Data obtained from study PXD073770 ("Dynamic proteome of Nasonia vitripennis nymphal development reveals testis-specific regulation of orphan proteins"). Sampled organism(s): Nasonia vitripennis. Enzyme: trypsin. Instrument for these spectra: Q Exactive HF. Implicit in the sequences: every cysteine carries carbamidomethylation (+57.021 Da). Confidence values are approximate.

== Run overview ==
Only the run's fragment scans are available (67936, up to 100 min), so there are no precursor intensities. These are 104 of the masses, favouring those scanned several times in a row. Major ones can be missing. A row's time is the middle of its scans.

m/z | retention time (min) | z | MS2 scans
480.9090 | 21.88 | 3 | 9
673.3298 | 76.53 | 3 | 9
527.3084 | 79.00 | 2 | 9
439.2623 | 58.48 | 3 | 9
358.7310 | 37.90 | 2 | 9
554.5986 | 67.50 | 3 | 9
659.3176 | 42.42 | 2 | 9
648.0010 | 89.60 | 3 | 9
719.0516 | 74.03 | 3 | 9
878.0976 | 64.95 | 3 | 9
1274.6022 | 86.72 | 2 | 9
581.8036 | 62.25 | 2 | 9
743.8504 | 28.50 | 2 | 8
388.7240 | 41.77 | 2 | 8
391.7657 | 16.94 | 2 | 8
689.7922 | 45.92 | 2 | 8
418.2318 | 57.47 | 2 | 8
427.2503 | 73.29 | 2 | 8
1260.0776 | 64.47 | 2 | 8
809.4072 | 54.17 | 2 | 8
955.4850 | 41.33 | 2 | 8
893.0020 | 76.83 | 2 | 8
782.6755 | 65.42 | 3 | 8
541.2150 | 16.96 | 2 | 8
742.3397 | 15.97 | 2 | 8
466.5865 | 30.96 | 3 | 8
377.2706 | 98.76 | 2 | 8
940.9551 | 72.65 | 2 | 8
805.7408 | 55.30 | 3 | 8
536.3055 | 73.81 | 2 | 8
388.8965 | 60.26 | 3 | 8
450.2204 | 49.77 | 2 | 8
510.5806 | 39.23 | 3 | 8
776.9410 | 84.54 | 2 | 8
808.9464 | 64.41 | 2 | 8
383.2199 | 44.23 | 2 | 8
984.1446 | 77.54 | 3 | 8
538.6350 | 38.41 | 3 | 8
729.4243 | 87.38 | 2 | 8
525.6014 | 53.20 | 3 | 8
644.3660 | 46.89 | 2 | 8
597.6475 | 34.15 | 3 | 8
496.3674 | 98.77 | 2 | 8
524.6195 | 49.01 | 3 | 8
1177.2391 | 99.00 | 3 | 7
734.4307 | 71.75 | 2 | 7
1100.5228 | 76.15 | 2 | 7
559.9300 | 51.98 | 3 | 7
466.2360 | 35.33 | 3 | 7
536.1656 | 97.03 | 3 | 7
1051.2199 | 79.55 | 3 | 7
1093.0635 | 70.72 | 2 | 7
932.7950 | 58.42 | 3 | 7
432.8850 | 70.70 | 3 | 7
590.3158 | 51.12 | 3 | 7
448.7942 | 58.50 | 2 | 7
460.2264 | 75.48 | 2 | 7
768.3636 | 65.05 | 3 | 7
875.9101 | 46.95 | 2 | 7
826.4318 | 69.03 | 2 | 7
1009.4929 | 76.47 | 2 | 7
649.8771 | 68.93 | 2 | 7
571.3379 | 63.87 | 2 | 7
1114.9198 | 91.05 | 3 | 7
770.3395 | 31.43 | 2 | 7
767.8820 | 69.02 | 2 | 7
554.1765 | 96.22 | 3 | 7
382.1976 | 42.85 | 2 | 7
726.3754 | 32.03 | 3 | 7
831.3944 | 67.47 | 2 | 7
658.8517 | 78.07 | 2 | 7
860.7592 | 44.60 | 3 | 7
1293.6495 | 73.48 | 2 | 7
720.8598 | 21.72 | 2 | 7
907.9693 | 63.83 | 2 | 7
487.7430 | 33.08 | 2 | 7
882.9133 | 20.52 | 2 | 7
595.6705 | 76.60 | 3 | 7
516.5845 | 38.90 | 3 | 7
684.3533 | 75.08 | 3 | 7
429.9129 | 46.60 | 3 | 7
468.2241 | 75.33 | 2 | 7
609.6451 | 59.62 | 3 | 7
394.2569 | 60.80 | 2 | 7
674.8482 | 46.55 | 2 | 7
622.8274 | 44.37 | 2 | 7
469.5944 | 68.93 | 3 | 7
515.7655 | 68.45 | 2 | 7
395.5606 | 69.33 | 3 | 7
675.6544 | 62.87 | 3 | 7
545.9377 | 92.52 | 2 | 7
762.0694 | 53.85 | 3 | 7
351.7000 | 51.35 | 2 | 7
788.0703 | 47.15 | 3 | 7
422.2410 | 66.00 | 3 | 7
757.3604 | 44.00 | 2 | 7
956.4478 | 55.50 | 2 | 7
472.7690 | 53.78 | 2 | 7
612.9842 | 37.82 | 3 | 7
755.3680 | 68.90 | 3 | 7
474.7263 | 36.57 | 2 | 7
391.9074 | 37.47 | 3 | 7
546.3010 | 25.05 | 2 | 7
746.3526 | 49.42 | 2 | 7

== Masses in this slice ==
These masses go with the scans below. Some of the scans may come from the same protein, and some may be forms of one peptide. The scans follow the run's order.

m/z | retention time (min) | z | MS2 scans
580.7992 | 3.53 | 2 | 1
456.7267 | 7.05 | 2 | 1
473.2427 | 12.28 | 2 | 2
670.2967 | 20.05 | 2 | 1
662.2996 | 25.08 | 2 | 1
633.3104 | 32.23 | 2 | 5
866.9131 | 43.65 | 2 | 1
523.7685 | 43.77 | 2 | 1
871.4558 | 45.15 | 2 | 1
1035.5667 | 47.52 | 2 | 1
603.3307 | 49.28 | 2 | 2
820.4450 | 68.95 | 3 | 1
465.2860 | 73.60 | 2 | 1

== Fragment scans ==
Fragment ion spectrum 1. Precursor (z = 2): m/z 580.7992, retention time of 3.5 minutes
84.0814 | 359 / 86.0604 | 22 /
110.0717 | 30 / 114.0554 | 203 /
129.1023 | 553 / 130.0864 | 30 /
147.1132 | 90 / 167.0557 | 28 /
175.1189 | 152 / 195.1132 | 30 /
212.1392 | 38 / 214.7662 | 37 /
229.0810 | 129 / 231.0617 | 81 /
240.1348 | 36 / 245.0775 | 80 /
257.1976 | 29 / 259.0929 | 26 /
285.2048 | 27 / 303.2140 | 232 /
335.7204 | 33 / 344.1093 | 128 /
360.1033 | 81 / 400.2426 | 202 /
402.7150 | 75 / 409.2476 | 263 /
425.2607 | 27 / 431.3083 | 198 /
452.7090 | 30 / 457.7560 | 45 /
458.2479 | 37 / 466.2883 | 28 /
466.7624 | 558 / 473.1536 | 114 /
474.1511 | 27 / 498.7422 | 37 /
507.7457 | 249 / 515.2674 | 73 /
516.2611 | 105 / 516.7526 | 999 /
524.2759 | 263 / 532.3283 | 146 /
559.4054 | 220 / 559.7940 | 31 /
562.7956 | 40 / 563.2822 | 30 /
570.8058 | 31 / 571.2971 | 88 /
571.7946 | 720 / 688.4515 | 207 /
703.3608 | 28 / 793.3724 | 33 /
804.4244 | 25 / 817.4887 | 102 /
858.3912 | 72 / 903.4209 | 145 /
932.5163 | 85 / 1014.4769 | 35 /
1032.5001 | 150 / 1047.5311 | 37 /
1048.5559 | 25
ID: unknown

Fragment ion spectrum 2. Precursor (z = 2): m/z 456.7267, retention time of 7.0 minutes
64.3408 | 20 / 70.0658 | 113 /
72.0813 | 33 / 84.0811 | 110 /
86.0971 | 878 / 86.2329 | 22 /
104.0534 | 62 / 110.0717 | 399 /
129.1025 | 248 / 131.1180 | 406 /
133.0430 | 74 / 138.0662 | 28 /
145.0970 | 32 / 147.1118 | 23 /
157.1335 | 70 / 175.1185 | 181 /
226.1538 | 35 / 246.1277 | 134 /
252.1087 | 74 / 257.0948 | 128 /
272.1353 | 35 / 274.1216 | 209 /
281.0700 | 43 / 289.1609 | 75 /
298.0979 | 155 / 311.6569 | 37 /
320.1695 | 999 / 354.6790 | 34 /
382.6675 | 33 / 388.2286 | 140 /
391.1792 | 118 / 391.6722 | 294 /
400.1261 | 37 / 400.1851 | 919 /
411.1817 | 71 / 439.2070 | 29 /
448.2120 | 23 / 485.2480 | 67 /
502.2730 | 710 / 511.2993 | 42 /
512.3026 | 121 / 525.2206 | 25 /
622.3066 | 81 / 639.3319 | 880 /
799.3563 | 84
ID: ICHNVNR [0.99]
Assigned peaks: 72.0813 (immonium V), 86.0971 (immonium L/I), 110.0717 (immonium H), 133.0430 (immonium C(cam)), 175.1185 (y1), 246.1277 (a2), 252.1087 (int. HN), 272.1353 (y2-NH3), 274.1216 (b2), 289.1609 (y2), 298.0979 (int. CH), 311.6569 (y5-NH3^2+), 320.1695 (y5^2+), 388.2286 (y3), 391.6722 (y6-NH3^2+), 400.1851 (y6^2+), 411.1817 (b3), 448.2120 (p-NH3^2+), 485.2480 (y4-NH3), 502.2730 (y4), 525.2206 (b4), 622.3066 (y5-NH3), 639.3319 (y5), 799.3563 (y6)

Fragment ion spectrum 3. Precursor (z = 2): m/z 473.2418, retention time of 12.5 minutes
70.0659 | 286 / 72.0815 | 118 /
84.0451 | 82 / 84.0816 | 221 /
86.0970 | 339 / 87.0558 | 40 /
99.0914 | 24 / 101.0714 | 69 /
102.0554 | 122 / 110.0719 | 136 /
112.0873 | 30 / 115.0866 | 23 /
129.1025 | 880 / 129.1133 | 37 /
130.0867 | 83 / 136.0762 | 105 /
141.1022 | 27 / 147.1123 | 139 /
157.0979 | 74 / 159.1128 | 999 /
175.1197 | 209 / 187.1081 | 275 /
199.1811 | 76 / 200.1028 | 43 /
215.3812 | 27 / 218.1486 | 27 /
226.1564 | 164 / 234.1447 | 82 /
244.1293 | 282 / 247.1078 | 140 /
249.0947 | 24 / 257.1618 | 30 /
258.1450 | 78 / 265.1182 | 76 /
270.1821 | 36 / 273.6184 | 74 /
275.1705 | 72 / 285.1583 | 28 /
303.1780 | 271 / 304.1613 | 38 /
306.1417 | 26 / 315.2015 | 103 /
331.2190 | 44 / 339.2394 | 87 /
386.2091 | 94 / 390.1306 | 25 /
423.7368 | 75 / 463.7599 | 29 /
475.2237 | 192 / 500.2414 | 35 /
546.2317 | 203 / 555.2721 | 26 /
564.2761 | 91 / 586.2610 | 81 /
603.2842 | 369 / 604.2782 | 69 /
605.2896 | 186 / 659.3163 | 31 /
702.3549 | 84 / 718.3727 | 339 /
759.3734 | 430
ID: SVGVQGDQR [0.99]
Assigned peaks: 72.0815 (immonium V), 84.0451 (immonium Q-NH3), 101.0714 (immonium Q), 112.0873 (immonium R-NH3), 129.1133 (immonium R), 159.1128 (a2), 175.1197 (y1), 187.1081 (b2), 244.1293 (b3), 285.1583 (int. GVQ), 303.1780 (y2), 475.2237 (y4), 586.2610 (y5-NH3), 603.2842 (y5), 702.3549 (y6), 759.3734 (y7)

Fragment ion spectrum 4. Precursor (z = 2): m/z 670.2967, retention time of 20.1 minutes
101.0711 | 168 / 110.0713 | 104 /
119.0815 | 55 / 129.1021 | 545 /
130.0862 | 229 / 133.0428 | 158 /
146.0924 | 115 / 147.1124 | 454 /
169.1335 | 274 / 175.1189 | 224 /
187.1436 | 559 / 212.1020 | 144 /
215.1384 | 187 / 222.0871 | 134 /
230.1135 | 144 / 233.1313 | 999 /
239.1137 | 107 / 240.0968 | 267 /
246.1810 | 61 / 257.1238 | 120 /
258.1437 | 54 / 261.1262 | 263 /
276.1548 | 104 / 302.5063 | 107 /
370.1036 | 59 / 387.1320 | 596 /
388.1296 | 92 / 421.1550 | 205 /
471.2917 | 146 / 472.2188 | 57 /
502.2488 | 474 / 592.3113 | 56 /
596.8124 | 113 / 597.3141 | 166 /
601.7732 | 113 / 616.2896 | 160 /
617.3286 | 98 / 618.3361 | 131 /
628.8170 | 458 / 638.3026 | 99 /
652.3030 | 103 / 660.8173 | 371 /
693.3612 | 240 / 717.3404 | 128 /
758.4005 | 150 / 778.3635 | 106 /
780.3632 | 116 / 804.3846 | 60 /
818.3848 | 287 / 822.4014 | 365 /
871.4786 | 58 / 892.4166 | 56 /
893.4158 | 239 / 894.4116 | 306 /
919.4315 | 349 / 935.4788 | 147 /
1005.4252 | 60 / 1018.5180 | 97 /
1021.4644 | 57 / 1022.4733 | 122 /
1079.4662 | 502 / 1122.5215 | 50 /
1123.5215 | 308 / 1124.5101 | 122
ID: M[+15.9949]LCTTTNPEEK [0.99]
Assigned peaks: 129.1021 (y1-H2O), 130.0862 (y1-NH3), 133.0428 (immonium C(cam)), 147.1124 (y1), 233.1313 (a2), 258.1437 (y2-H2O), 261.1262 (b2), 276.1548 (y2), 421.1550 (b3), 502.2488 (y4), 616.2896 (y5), 717.3404 (y6), 818.3848 (y7), 919.4315 (y8), 1079.4662 (y9)
Likely interfering peptide: QQM[+15.9949]IETQM[+15.9949]AVK, charge 2, m/z 669.82; its peaks: 246.1810 (y2), 257.1238 (b2), 592.3113 (y5), 693.3612 (y6), 822.4014 (y7), 935.4788 (y8)

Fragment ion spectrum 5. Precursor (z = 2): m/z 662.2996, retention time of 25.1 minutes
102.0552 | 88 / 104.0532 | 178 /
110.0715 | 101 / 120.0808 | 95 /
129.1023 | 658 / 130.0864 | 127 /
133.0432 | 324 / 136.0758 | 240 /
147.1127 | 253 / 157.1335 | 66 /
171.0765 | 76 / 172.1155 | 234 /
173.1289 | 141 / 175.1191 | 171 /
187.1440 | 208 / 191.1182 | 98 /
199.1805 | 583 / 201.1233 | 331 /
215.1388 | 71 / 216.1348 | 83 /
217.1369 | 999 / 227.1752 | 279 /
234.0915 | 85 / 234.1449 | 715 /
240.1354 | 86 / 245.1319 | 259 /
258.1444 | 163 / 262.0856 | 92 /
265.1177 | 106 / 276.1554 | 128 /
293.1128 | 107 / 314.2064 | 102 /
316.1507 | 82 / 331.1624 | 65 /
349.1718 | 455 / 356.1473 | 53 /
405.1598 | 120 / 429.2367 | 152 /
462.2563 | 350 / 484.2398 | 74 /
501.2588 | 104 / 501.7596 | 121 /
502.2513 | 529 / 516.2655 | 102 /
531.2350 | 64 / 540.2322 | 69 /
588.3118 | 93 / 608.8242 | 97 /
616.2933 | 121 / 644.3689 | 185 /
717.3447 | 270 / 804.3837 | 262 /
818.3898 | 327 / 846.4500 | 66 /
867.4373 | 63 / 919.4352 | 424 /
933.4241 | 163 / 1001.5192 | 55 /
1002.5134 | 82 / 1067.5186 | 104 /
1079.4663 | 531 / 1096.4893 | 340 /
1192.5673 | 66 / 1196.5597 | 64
Compared with scan 4, the neutral mass is about 15.99 Da lighter. The peaks in common include that scan's y1, y2, y4, y5, y6, y7, y8 and y9. Shifted by that mass: scan 4's b2 to 245.1319, b3 to 405.1598.
ID: MLCTTTNPEEK [0.99]
Assigned peaks: 102.0552 (immonium E), 104.0532 (immonium M), 129.1023 (y1-H2O), 130.0864 (y1-NH3), 133.0432 (immonium C(cam)), 147.1127 (y1), 217.1369 (a2), 245.1319 (b2), 258.1444 (y2-H2O), 276.1554 (y2), 356.1473 (int. PEE), 405.1598 (b3), 484.2398 (y4-H2O), 502.2513 (y4), 531.2350 (y9-H2O^2+), 540.2322 (y9^2+), 616.2933 (y5), 717.3447 (y6), 818.3898 (y7), 919.4352 (y8), 1079.4663 (y9)

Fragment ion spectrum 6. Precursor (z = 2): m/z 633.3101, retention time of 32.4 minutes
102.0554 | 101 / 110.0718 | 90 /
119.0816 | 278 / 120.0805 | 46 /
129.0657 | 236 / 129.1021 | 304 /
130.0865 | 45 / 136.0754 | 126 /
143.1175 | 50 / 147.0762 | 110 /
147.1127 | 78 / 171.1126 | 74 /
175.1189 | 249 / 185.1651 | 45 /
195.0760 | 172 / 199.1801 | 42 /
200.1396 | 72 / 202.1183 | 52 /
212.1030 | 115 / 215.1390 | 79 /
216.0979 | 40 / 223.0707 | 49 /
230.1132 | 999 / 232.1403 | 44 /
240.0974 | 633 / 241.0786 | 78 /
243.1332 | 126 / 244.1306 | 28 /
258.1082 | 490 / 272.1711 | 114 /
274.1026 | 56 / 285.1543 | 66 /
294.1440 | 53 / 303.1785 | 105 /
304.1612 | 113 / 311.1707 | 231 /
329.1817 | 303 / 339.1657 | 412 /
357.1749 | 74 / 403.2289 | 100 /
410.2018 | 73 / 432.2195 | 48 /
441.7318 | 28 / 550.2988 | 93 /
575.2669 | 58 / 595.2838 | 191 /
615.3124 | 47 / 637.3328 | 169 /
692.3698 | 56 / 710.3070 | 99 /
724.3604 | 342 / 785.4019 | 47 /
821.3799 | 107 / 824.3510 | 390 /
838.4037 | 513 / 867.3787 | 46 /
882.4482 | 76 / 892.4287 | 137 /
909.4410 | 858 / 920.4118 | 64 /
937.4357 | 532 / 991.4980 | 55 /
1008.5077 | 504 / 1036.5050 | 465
ID: TQVINDYEAGR [0.99]
Assigned peaks: 102.0554 (immonium E), 136.0754 (immonium Y), 175.1189 (y1), 202.1183 (a2), 212.1030 (b2-H2O), 230.1132 (b2), 232.1403 (y2), 303.1785 (y3), 311.1707 (b3-H2O), 329.1817 (b3), 432.2195 (y4), 595.2838 (y5), 710.3070 (y6), 824.3510 (y7), 920.4118 (y8-NH3), 937.4357 (y8), 1036.5050 (y9)
Likely interfering peptide: EQVANSSFVER, charge 2, m/z 633.31; its peaks: 258.1082 (b2), 304.1612 (y2), 357.1749 (b3), 403.2289 (y3), 550.2988 (y4), 637.3328 (y5), 724.3604 (y6), 838.4037 (y7), 909.4410 (y8), 1008.5077 (y9)

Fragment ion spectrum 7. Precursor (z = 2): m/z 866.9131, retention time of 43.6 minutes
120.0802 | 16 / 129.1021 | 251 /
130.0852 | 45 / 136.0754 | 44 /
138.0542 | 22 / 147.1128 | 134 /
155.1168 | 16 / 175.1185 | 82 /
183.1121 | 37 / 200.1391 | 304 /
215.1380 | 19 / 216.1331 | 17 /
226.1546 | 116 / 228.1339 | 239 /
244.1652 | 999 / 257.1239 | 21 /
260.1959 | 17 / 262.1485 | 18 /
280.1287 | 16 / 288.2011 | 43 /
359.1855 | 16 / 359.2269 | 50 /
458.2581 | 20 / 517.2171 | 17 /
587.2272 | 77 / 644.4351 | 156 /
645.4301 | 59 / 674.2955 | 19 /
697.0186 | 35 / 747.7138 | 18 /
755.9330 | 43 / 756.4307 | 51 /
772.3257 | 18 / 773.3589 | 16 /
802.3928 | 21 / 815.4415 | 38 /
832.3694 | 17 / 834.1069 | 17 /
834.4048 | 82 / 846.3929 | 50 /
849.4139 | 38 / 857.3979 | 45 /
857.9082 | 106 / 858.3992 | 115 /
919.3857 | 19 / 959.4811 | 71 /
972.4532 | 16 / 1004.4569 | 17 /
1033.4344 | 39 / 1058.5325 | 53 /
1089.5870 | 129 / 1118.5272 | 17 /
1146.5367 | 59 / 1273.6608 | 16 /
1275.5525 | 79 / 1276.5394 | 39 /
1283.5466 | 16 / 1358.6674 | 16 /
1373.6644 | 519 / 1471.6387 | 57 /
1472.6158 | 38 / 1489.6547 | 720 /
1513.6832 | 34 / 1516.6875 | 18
ID: EGREDGQFNIEVDPK [0.99]
Assigned peaks: 120.0802 (immonium F), 129.1021 (y1-H2O), 130.0852 (y1-NH3), 147.1128 (y1), 200.1391 (int. NI-CO), 226.1546 (y2-H2O), 228.1339 (int. NI), 244.1652 (y2), 359.1855 (y3), 458.2581 (y4), 517.2171 (b9^2+), 772.3257 (b7), 802.3928 (y14^2+), 857.9082 (p-H2O^2+), 858.3992 (p-NH3^2+), 919.3857 (b8), 1033.4344 (b9), 1118.5272 (a10), 1146.5367 (b10), 1275.5525 (b11), 1471.6387 (b13-H2O), 1472.6158 (b13-NH3), 1489.6547 (b13)

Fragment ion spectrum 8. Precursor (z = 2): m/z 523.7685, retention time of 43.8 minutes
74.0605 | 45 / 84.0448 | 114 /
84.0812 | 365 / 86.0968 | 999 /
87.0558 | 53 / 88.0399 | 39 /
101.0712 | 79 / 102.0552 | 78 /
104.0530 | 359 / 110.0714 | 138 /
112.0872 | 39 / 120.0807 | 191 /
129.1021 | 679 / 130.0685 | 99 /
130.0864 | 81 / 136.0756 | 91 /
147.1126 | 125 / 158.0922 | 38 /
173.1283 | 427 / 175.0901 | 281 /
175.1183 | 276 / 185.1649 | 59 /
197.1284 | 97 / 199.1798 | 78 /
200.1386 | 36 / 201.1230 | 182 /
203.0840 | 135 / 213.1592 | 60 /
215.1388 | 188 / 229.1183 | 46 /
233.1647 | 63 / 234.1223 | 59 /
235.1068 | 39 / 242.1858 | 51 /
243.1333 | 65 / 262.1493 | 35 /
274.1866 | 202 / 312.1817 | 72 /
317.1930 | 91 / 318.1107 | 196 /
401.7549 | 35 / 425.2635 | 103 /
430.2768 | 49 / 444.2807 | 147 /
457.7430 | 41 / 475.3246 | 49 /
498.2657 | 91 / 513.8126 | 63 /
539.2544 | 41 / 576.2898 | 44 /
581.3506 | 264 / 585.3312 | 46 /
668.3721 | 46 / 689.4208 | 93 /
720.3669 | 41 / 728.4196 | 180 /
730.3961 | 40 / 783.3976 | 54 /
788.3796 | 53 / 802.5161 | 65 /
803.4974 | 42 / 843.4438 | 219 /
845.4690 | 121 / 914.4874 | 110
ID: no confident match

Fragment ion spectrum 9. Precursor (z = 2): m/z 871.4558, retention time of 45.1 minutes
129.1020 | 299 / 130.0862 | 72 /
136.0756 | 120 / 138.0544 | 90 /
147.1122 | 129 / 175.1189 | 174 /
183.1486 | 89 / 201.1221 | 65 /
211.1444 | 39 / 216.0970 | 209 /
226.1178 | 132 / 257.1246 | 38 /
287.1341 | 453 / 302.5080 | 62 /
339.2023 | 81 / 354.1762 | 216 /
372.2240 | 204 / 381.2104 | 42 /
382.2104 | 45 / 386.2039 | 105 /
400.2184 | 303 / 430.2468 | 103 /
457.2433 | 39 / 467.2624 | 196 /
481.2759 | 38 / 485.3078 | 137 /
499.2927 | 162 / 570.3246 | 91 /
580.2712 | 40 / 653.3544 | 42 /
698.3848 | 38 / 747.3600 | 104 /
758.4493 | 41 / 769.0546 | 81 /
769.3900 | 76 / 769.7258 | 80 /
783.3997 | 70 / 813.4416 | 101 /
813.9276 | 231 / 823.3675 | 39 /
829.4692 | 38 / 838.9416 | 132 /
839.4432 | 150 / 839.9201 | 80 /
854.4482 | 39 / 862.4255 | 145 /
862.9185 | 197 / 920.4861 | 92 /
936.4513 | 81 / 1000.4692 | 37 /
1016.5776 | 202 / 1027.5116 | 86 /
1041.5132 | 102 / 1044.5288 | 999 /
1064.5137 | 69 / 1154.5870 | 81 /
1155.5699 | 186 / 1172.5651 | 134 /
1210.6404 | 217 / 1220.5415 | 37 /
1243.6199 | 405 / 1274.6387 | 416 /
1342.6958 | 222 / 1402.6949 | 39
ID: SGAAIVAQPSISNANVDK [0.90]
Assigned peaks: 129.1020 (y1-H2O), 130.0862 (y1-NH3), 147.1122 (y1), 201.1221 (int. SI), 216.0970 (b3), 226.1178 (int. QP), 287.1341 (b4), 372.2240 (a5), 382.2104 (b5-H2O), 386.2039 (int. ISNA), 400.2184 (b5), 457.2433 (y4-H2O), 481.2759 (b6-H2O), 570.3246 (b7), 698.3848 (b8), 747.3600 (y7), 1027.5116 (y10-NH3), 1044.5288 (y10), 1154.5870 (y11-H2O), 1155.5699 (y11-NH3), 1243.6199 (y12), 1342.6958 (y13)
Likely interfering peptide: LPQQPIQLNESQM[+15.9949]AK, charge 2, m/z 870.95; its peaks: 211.1444 (b2), 339.2023 (b3), 467.2624 (b4), 580.2712 (y5), 1274.6387 (y11), 1402.6949 (y12)

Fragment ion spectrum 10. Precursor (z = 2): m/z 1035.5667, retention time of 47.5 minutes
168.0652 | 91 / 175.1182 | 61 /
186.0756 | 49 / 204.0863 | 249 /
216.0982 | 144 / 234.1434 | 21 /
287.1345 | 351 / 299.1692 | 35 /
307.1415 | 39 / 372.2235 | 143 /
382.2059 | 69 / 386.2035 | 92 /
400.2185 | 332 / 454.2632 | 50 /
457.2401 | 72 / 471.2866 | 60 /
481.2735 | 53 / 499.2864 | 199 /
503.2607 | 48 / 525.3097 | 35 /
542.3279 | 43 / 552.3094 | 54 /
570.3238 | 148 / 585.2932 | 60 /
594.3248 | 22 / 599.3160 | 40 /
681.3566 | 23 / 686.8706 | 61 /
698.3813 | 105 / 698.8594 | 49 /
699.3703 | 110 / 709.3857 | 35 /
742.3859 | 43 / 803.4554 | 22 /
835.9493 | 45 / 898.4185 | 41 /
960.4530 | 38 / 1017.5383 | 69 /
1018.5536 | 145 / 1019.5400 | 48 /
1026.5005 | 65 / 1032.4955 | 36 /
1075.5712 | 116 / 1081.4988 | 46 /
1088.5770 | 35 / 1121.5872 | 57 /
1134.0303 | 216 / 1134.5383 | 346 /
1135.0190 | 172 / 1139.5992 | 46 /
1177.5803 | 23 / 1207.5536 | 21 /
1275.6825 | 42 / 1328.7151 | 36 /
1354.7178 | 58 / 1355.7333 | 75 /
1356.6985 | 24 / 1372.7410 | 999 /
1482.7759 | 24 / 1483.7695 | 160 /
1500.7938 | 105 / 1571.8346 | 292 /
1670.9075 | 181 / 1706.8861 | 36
Compared with scan 9, the neutral mass is about 328.22 Da heavier. Recurring here: scan 9's b3, b4, b5, b7 and b8. Moved by the same mass: that scan's y7 to 1075.5712 (y10 here), y10 to 1372.7410 (y13 here), y12 to 1571.8346 (y15 here), y13 to 1670.9075 (y16 here).
ID: SGAAIVAQPSISNANVDKLSK [0.99]
Assigned peaks: 216.0982 (b3), 234.1434 (y2), 287.1345 (b4), 299.1692 (int. VAQ), 372.2235 (a5), 382.2059 (b5-H2O), 386.2035 (int. ISNA), 400.2185 (b5), 457.2401 (int. NVDK), 481.2735 (b6-H2O), 499.2864 (b6), 542.3279 (a7), 552.3094 (b7-H2O), 570.3238 (b7), 681.3566 (b8-NH3), 686.8706 (y13^2+), 698.3813 (b8), 742.3859 (y14-NH3^2+), 803.4554 (y7), 835.9493 (y16^2+), 1075.5712 (y10), 1275.6825 (y12), 1354.7178 (y13-H2O), 1372.7410 (y13), 1482.7759 (y14-H2O), 1483.7695 (y14-NH3), 1500.7938 (y14), 1571.8346 (y15), 1670.9075 (y16), 1706.8861 (b18-NH3)

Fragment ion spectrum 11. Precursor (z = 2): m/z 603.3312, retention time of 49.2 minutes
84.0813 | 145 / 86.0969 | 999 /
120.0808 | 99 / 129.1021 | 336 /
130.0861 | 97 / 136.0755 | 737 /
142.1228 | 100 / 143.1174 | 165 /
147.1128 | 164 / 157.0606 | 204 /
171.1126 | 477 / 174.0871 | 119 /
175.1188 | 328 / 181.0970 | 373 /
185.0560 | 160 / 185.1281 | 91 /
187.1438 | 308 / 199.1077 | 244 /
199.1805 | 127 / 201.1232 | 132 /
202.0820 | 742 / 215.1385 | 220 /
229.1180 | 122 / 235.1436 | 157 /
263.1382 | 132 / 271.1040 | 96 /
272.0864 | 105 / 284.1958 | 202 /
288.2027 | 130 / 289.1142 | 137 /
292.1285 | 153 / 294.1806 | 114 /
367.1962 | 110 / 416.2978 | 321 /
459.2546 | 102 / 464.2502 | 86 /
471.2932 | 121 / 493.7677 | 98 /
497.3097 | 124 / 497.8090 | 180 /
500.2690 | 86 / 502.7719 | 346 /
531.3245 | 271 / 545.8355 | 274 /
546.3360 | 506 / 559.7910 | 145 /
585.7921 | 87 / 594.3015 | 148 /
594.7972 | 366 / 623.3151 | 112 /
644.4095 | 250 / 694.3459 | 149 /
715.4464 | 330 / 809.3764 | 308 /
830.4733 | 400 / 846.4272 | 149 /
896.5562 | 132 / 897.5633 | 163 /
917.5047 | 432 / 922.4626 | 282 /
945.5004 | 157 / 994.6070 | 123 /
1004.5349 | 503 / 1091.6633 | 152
ID: VAILDAGAQYGK [0.99]
Assigned peaks: 84.0813 (immonium K-NH3), 86.0969 (immonium L/I), 129.1021 (y1-H2O), 130.0861 (y1-NH3), 136.0755 (immonium Y), 143.1174 (a2), 147.1128 (y1), 171.1126 (b2), 284.1958 (b3), 367.1962 (y3), 623.3151 (y6), 694.3459 (y7), 809.3764 (y8), 922.4626 (y9)

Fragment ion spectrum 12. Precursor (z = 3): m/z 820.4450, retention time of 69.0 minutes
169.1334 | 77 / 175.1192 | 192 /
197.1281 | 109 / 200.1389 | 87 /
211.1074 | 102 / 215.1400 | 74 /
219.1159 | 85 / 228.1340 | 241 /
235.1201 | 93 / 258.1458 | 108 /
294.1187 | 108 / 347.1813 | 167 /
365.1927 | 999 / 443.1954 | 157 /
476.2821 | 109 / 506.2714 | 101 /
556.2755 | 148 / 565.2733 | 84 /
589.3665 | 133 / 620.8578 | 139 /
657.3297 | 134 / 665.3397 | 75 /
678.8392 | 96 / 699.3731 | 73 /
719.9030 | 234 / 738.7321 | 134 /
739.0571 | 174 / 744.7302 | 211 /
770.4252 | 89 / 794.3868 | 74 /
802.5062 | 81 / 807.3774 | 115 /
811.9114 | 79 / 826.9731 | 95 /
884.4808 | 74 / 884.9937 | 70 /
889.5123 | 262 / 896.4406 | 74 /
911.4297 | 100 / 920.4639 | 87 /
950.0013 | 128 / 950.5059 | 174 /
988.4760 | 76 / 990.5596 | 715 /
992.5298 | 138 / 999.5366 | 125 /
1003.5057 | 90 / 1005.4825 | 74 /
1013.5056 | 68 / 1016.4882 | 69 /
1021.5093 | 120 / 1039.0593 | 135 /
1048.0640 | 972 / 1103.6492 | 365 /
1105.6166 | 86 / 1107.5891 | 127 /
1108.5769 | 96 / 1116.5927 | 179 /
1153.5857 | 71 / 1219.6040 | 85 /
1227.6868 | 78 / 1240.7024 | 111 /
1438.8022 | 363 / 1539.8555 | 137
ID: VQHPVMDITPTHLTSNVISTLR [0.90]
Assigned peaks: 169.1334 (int. PV-CO), 175.1192 (y1), 197.1281 (int. PV), 200.1389 (a2), 211.1074 (b2-NH3), 215.1400 (int. IT), 228.1340 (b2), 235.1201 (int. HP), 347.1813 (b3-H2O), 365.1927 (b3), 443.1954 (int. PVMD), 476.2821 (y4), 556.2755 (int. PVMDI), 589.3665 (y5), 620.8578 (y11^2+), 657.3297 (int. PVMDIT), 678.8392 (b12^2+), 719.9030 (y13^2+), 744.7302 (y20^3+), 770.4252 (y14^2+), 807.3774 (b7), 826.9731 (y15^2+), 884.4808 (y16^2+), 889.5123 (y8), 920.4639 (b8), 950.0013 (y17^2+), 950.5059 (y17^2+ M+1), 990.5596 (y9), 992.5298 (b18^2+), 999.5366 (y18^2+), 1003.5057 (b9-H2O), 1021.5093 (b9), 1039.0593 (y19-H2O^2+), 1048.0640 (y19^2+), 1103.6492 (y10), 1107.5891 (y20-H2O^2+), 1116.5927 (y20^2+), 1219.6040 (b11), 1240.7024 (y11), 1438.8022 (y13), 1539.8555 (y14)

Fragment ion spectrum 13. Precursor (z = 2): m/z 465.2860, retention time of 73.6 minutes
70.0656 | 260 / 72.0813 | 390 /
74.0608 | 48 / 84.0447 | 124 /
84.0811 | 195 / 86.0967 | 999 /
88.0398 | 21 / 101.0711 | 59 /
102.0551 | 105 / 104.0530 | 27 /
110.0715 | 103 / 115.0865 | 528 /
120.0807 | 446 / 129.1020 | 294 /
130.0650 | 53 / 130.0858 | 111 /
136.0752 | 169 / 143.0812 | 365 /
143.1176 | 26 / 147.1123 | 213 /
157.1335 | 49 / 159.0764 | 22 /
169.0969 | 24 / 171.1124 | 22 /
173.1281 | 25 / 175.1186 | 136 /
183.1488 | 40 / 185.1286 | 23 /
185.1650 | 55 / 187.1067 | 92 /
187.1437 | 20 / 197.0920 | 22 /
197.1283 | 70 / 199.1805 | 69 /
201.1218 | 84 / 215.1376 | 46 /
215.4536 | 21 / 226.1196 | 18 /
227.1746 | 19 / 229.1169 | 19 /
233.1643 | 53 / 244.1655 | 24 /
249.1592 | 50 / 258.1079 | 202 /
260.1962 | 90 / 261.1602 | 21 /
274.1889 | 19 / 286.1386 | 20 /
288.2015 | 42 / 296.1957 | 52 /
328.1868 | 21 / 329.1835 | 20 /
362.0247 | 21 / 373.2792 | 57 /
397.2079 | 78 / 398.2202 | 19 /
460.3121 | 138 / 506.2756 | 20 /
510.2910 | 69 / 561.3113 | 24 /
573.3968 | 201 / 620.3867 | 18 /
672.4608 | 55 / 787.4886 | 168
ID: AADVLSLLK [0.99]
Assigned peaks: 72.0813 (immonium V), 84.0811 (immonium K-NH3), 86.0967 (immonium L/I), 88.0398 (immonium D), 115.0865 (a2), 129.1020 (y1-H2O), 130.0858 (y1-NH3), 143.0812 (b2), 147.1123 (y1), 173.1281 (int. LS-CO), 199.1805 (int. LL-CO), 201.1218 (int. LS), 227.1746 (int. LL), 258.1079 (b3), 260.1962 (y2), 286.1386 (int. ADV), 328.1868 (int. DVL), 373.2792 (y3), 460.3121 (y4), 573.3968 (y5), 672.4608 (y6), 787.4886 (y7)

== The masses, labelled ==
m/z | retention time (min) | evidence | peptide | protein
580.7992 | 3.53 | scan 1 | no label | -
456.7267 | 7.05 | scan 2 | ICHNVNR | GMP synthase (glutamine-hydrolyzing) (A0A7M7QSJ6)
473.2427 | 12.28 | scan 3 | SVGVQGDQR | GMP synthase (glutamine-hydrolyzing) (A0A7M7QSJ6)
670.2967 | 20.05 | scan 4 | M[+15.9949]LCTTTNPEEK | GMP synthase (glutamine-hydrolyzing) (A0A7M7QSJ6)
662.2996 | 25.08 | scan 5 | MLCTTTNPEEK | GMP synthase (glutamine-hydrolyzing) (A0A7M7QSJ6)
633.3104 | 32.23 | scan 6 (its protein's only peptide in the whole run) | TQVINDYEAGR | HTH cro/C1-type domain-containing protein (A0A7M7G6V0) (rests on one peptide)
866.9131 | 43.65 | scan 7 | EGREDGQFNIEVDPK | GMP synthase (glutamine-hydrolyzing) (A0A7M7QSJ6)
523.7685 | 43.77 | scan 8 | no label | -
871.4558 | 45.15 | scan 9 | SGAAIVAQPSISNANVDK | ER membrane protein complex subunit 10 (A0A7M7LM59)
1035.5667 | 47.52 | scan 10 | SGAAIVAQPSISNANVDKLSK | ER membrane protein complex subunit 10 (A0A7M7LM59)
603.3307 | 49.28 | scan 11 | VAILDAGAQYGK | GMP synthase (glutamine-hydrolyzing) (A0A7M7QSJ6)
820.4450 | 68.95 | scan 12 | VQHPVMDITPTHLTSNVISTLR | GMP synthase (glutamine-hydrolyzing) (A0A7M7QSJ6)
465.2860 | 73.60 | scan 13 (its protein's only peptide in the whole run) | AADVLSLLK | RB1-inducible coiled-coil protein 1 (A0A7M7QCN0) (rests on one peptide)

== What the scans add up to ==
- Scans 2, 3, 4, 5, 7, 11 and 12: 6 peptides of GMP synthase (glutamine-hydrolyzing) (A0A7M7QSJ6). These scans cover residues 32-43, 126-140, 363-373, 553-561, 594-600 and 609-630 of its 734 residues.
- Scans 9 and 10: 2 peptides of ER membrane protein complex subunit 10 (100121020, A0A7M7LM59). These scans cover residues 58-78 of its 231 residues.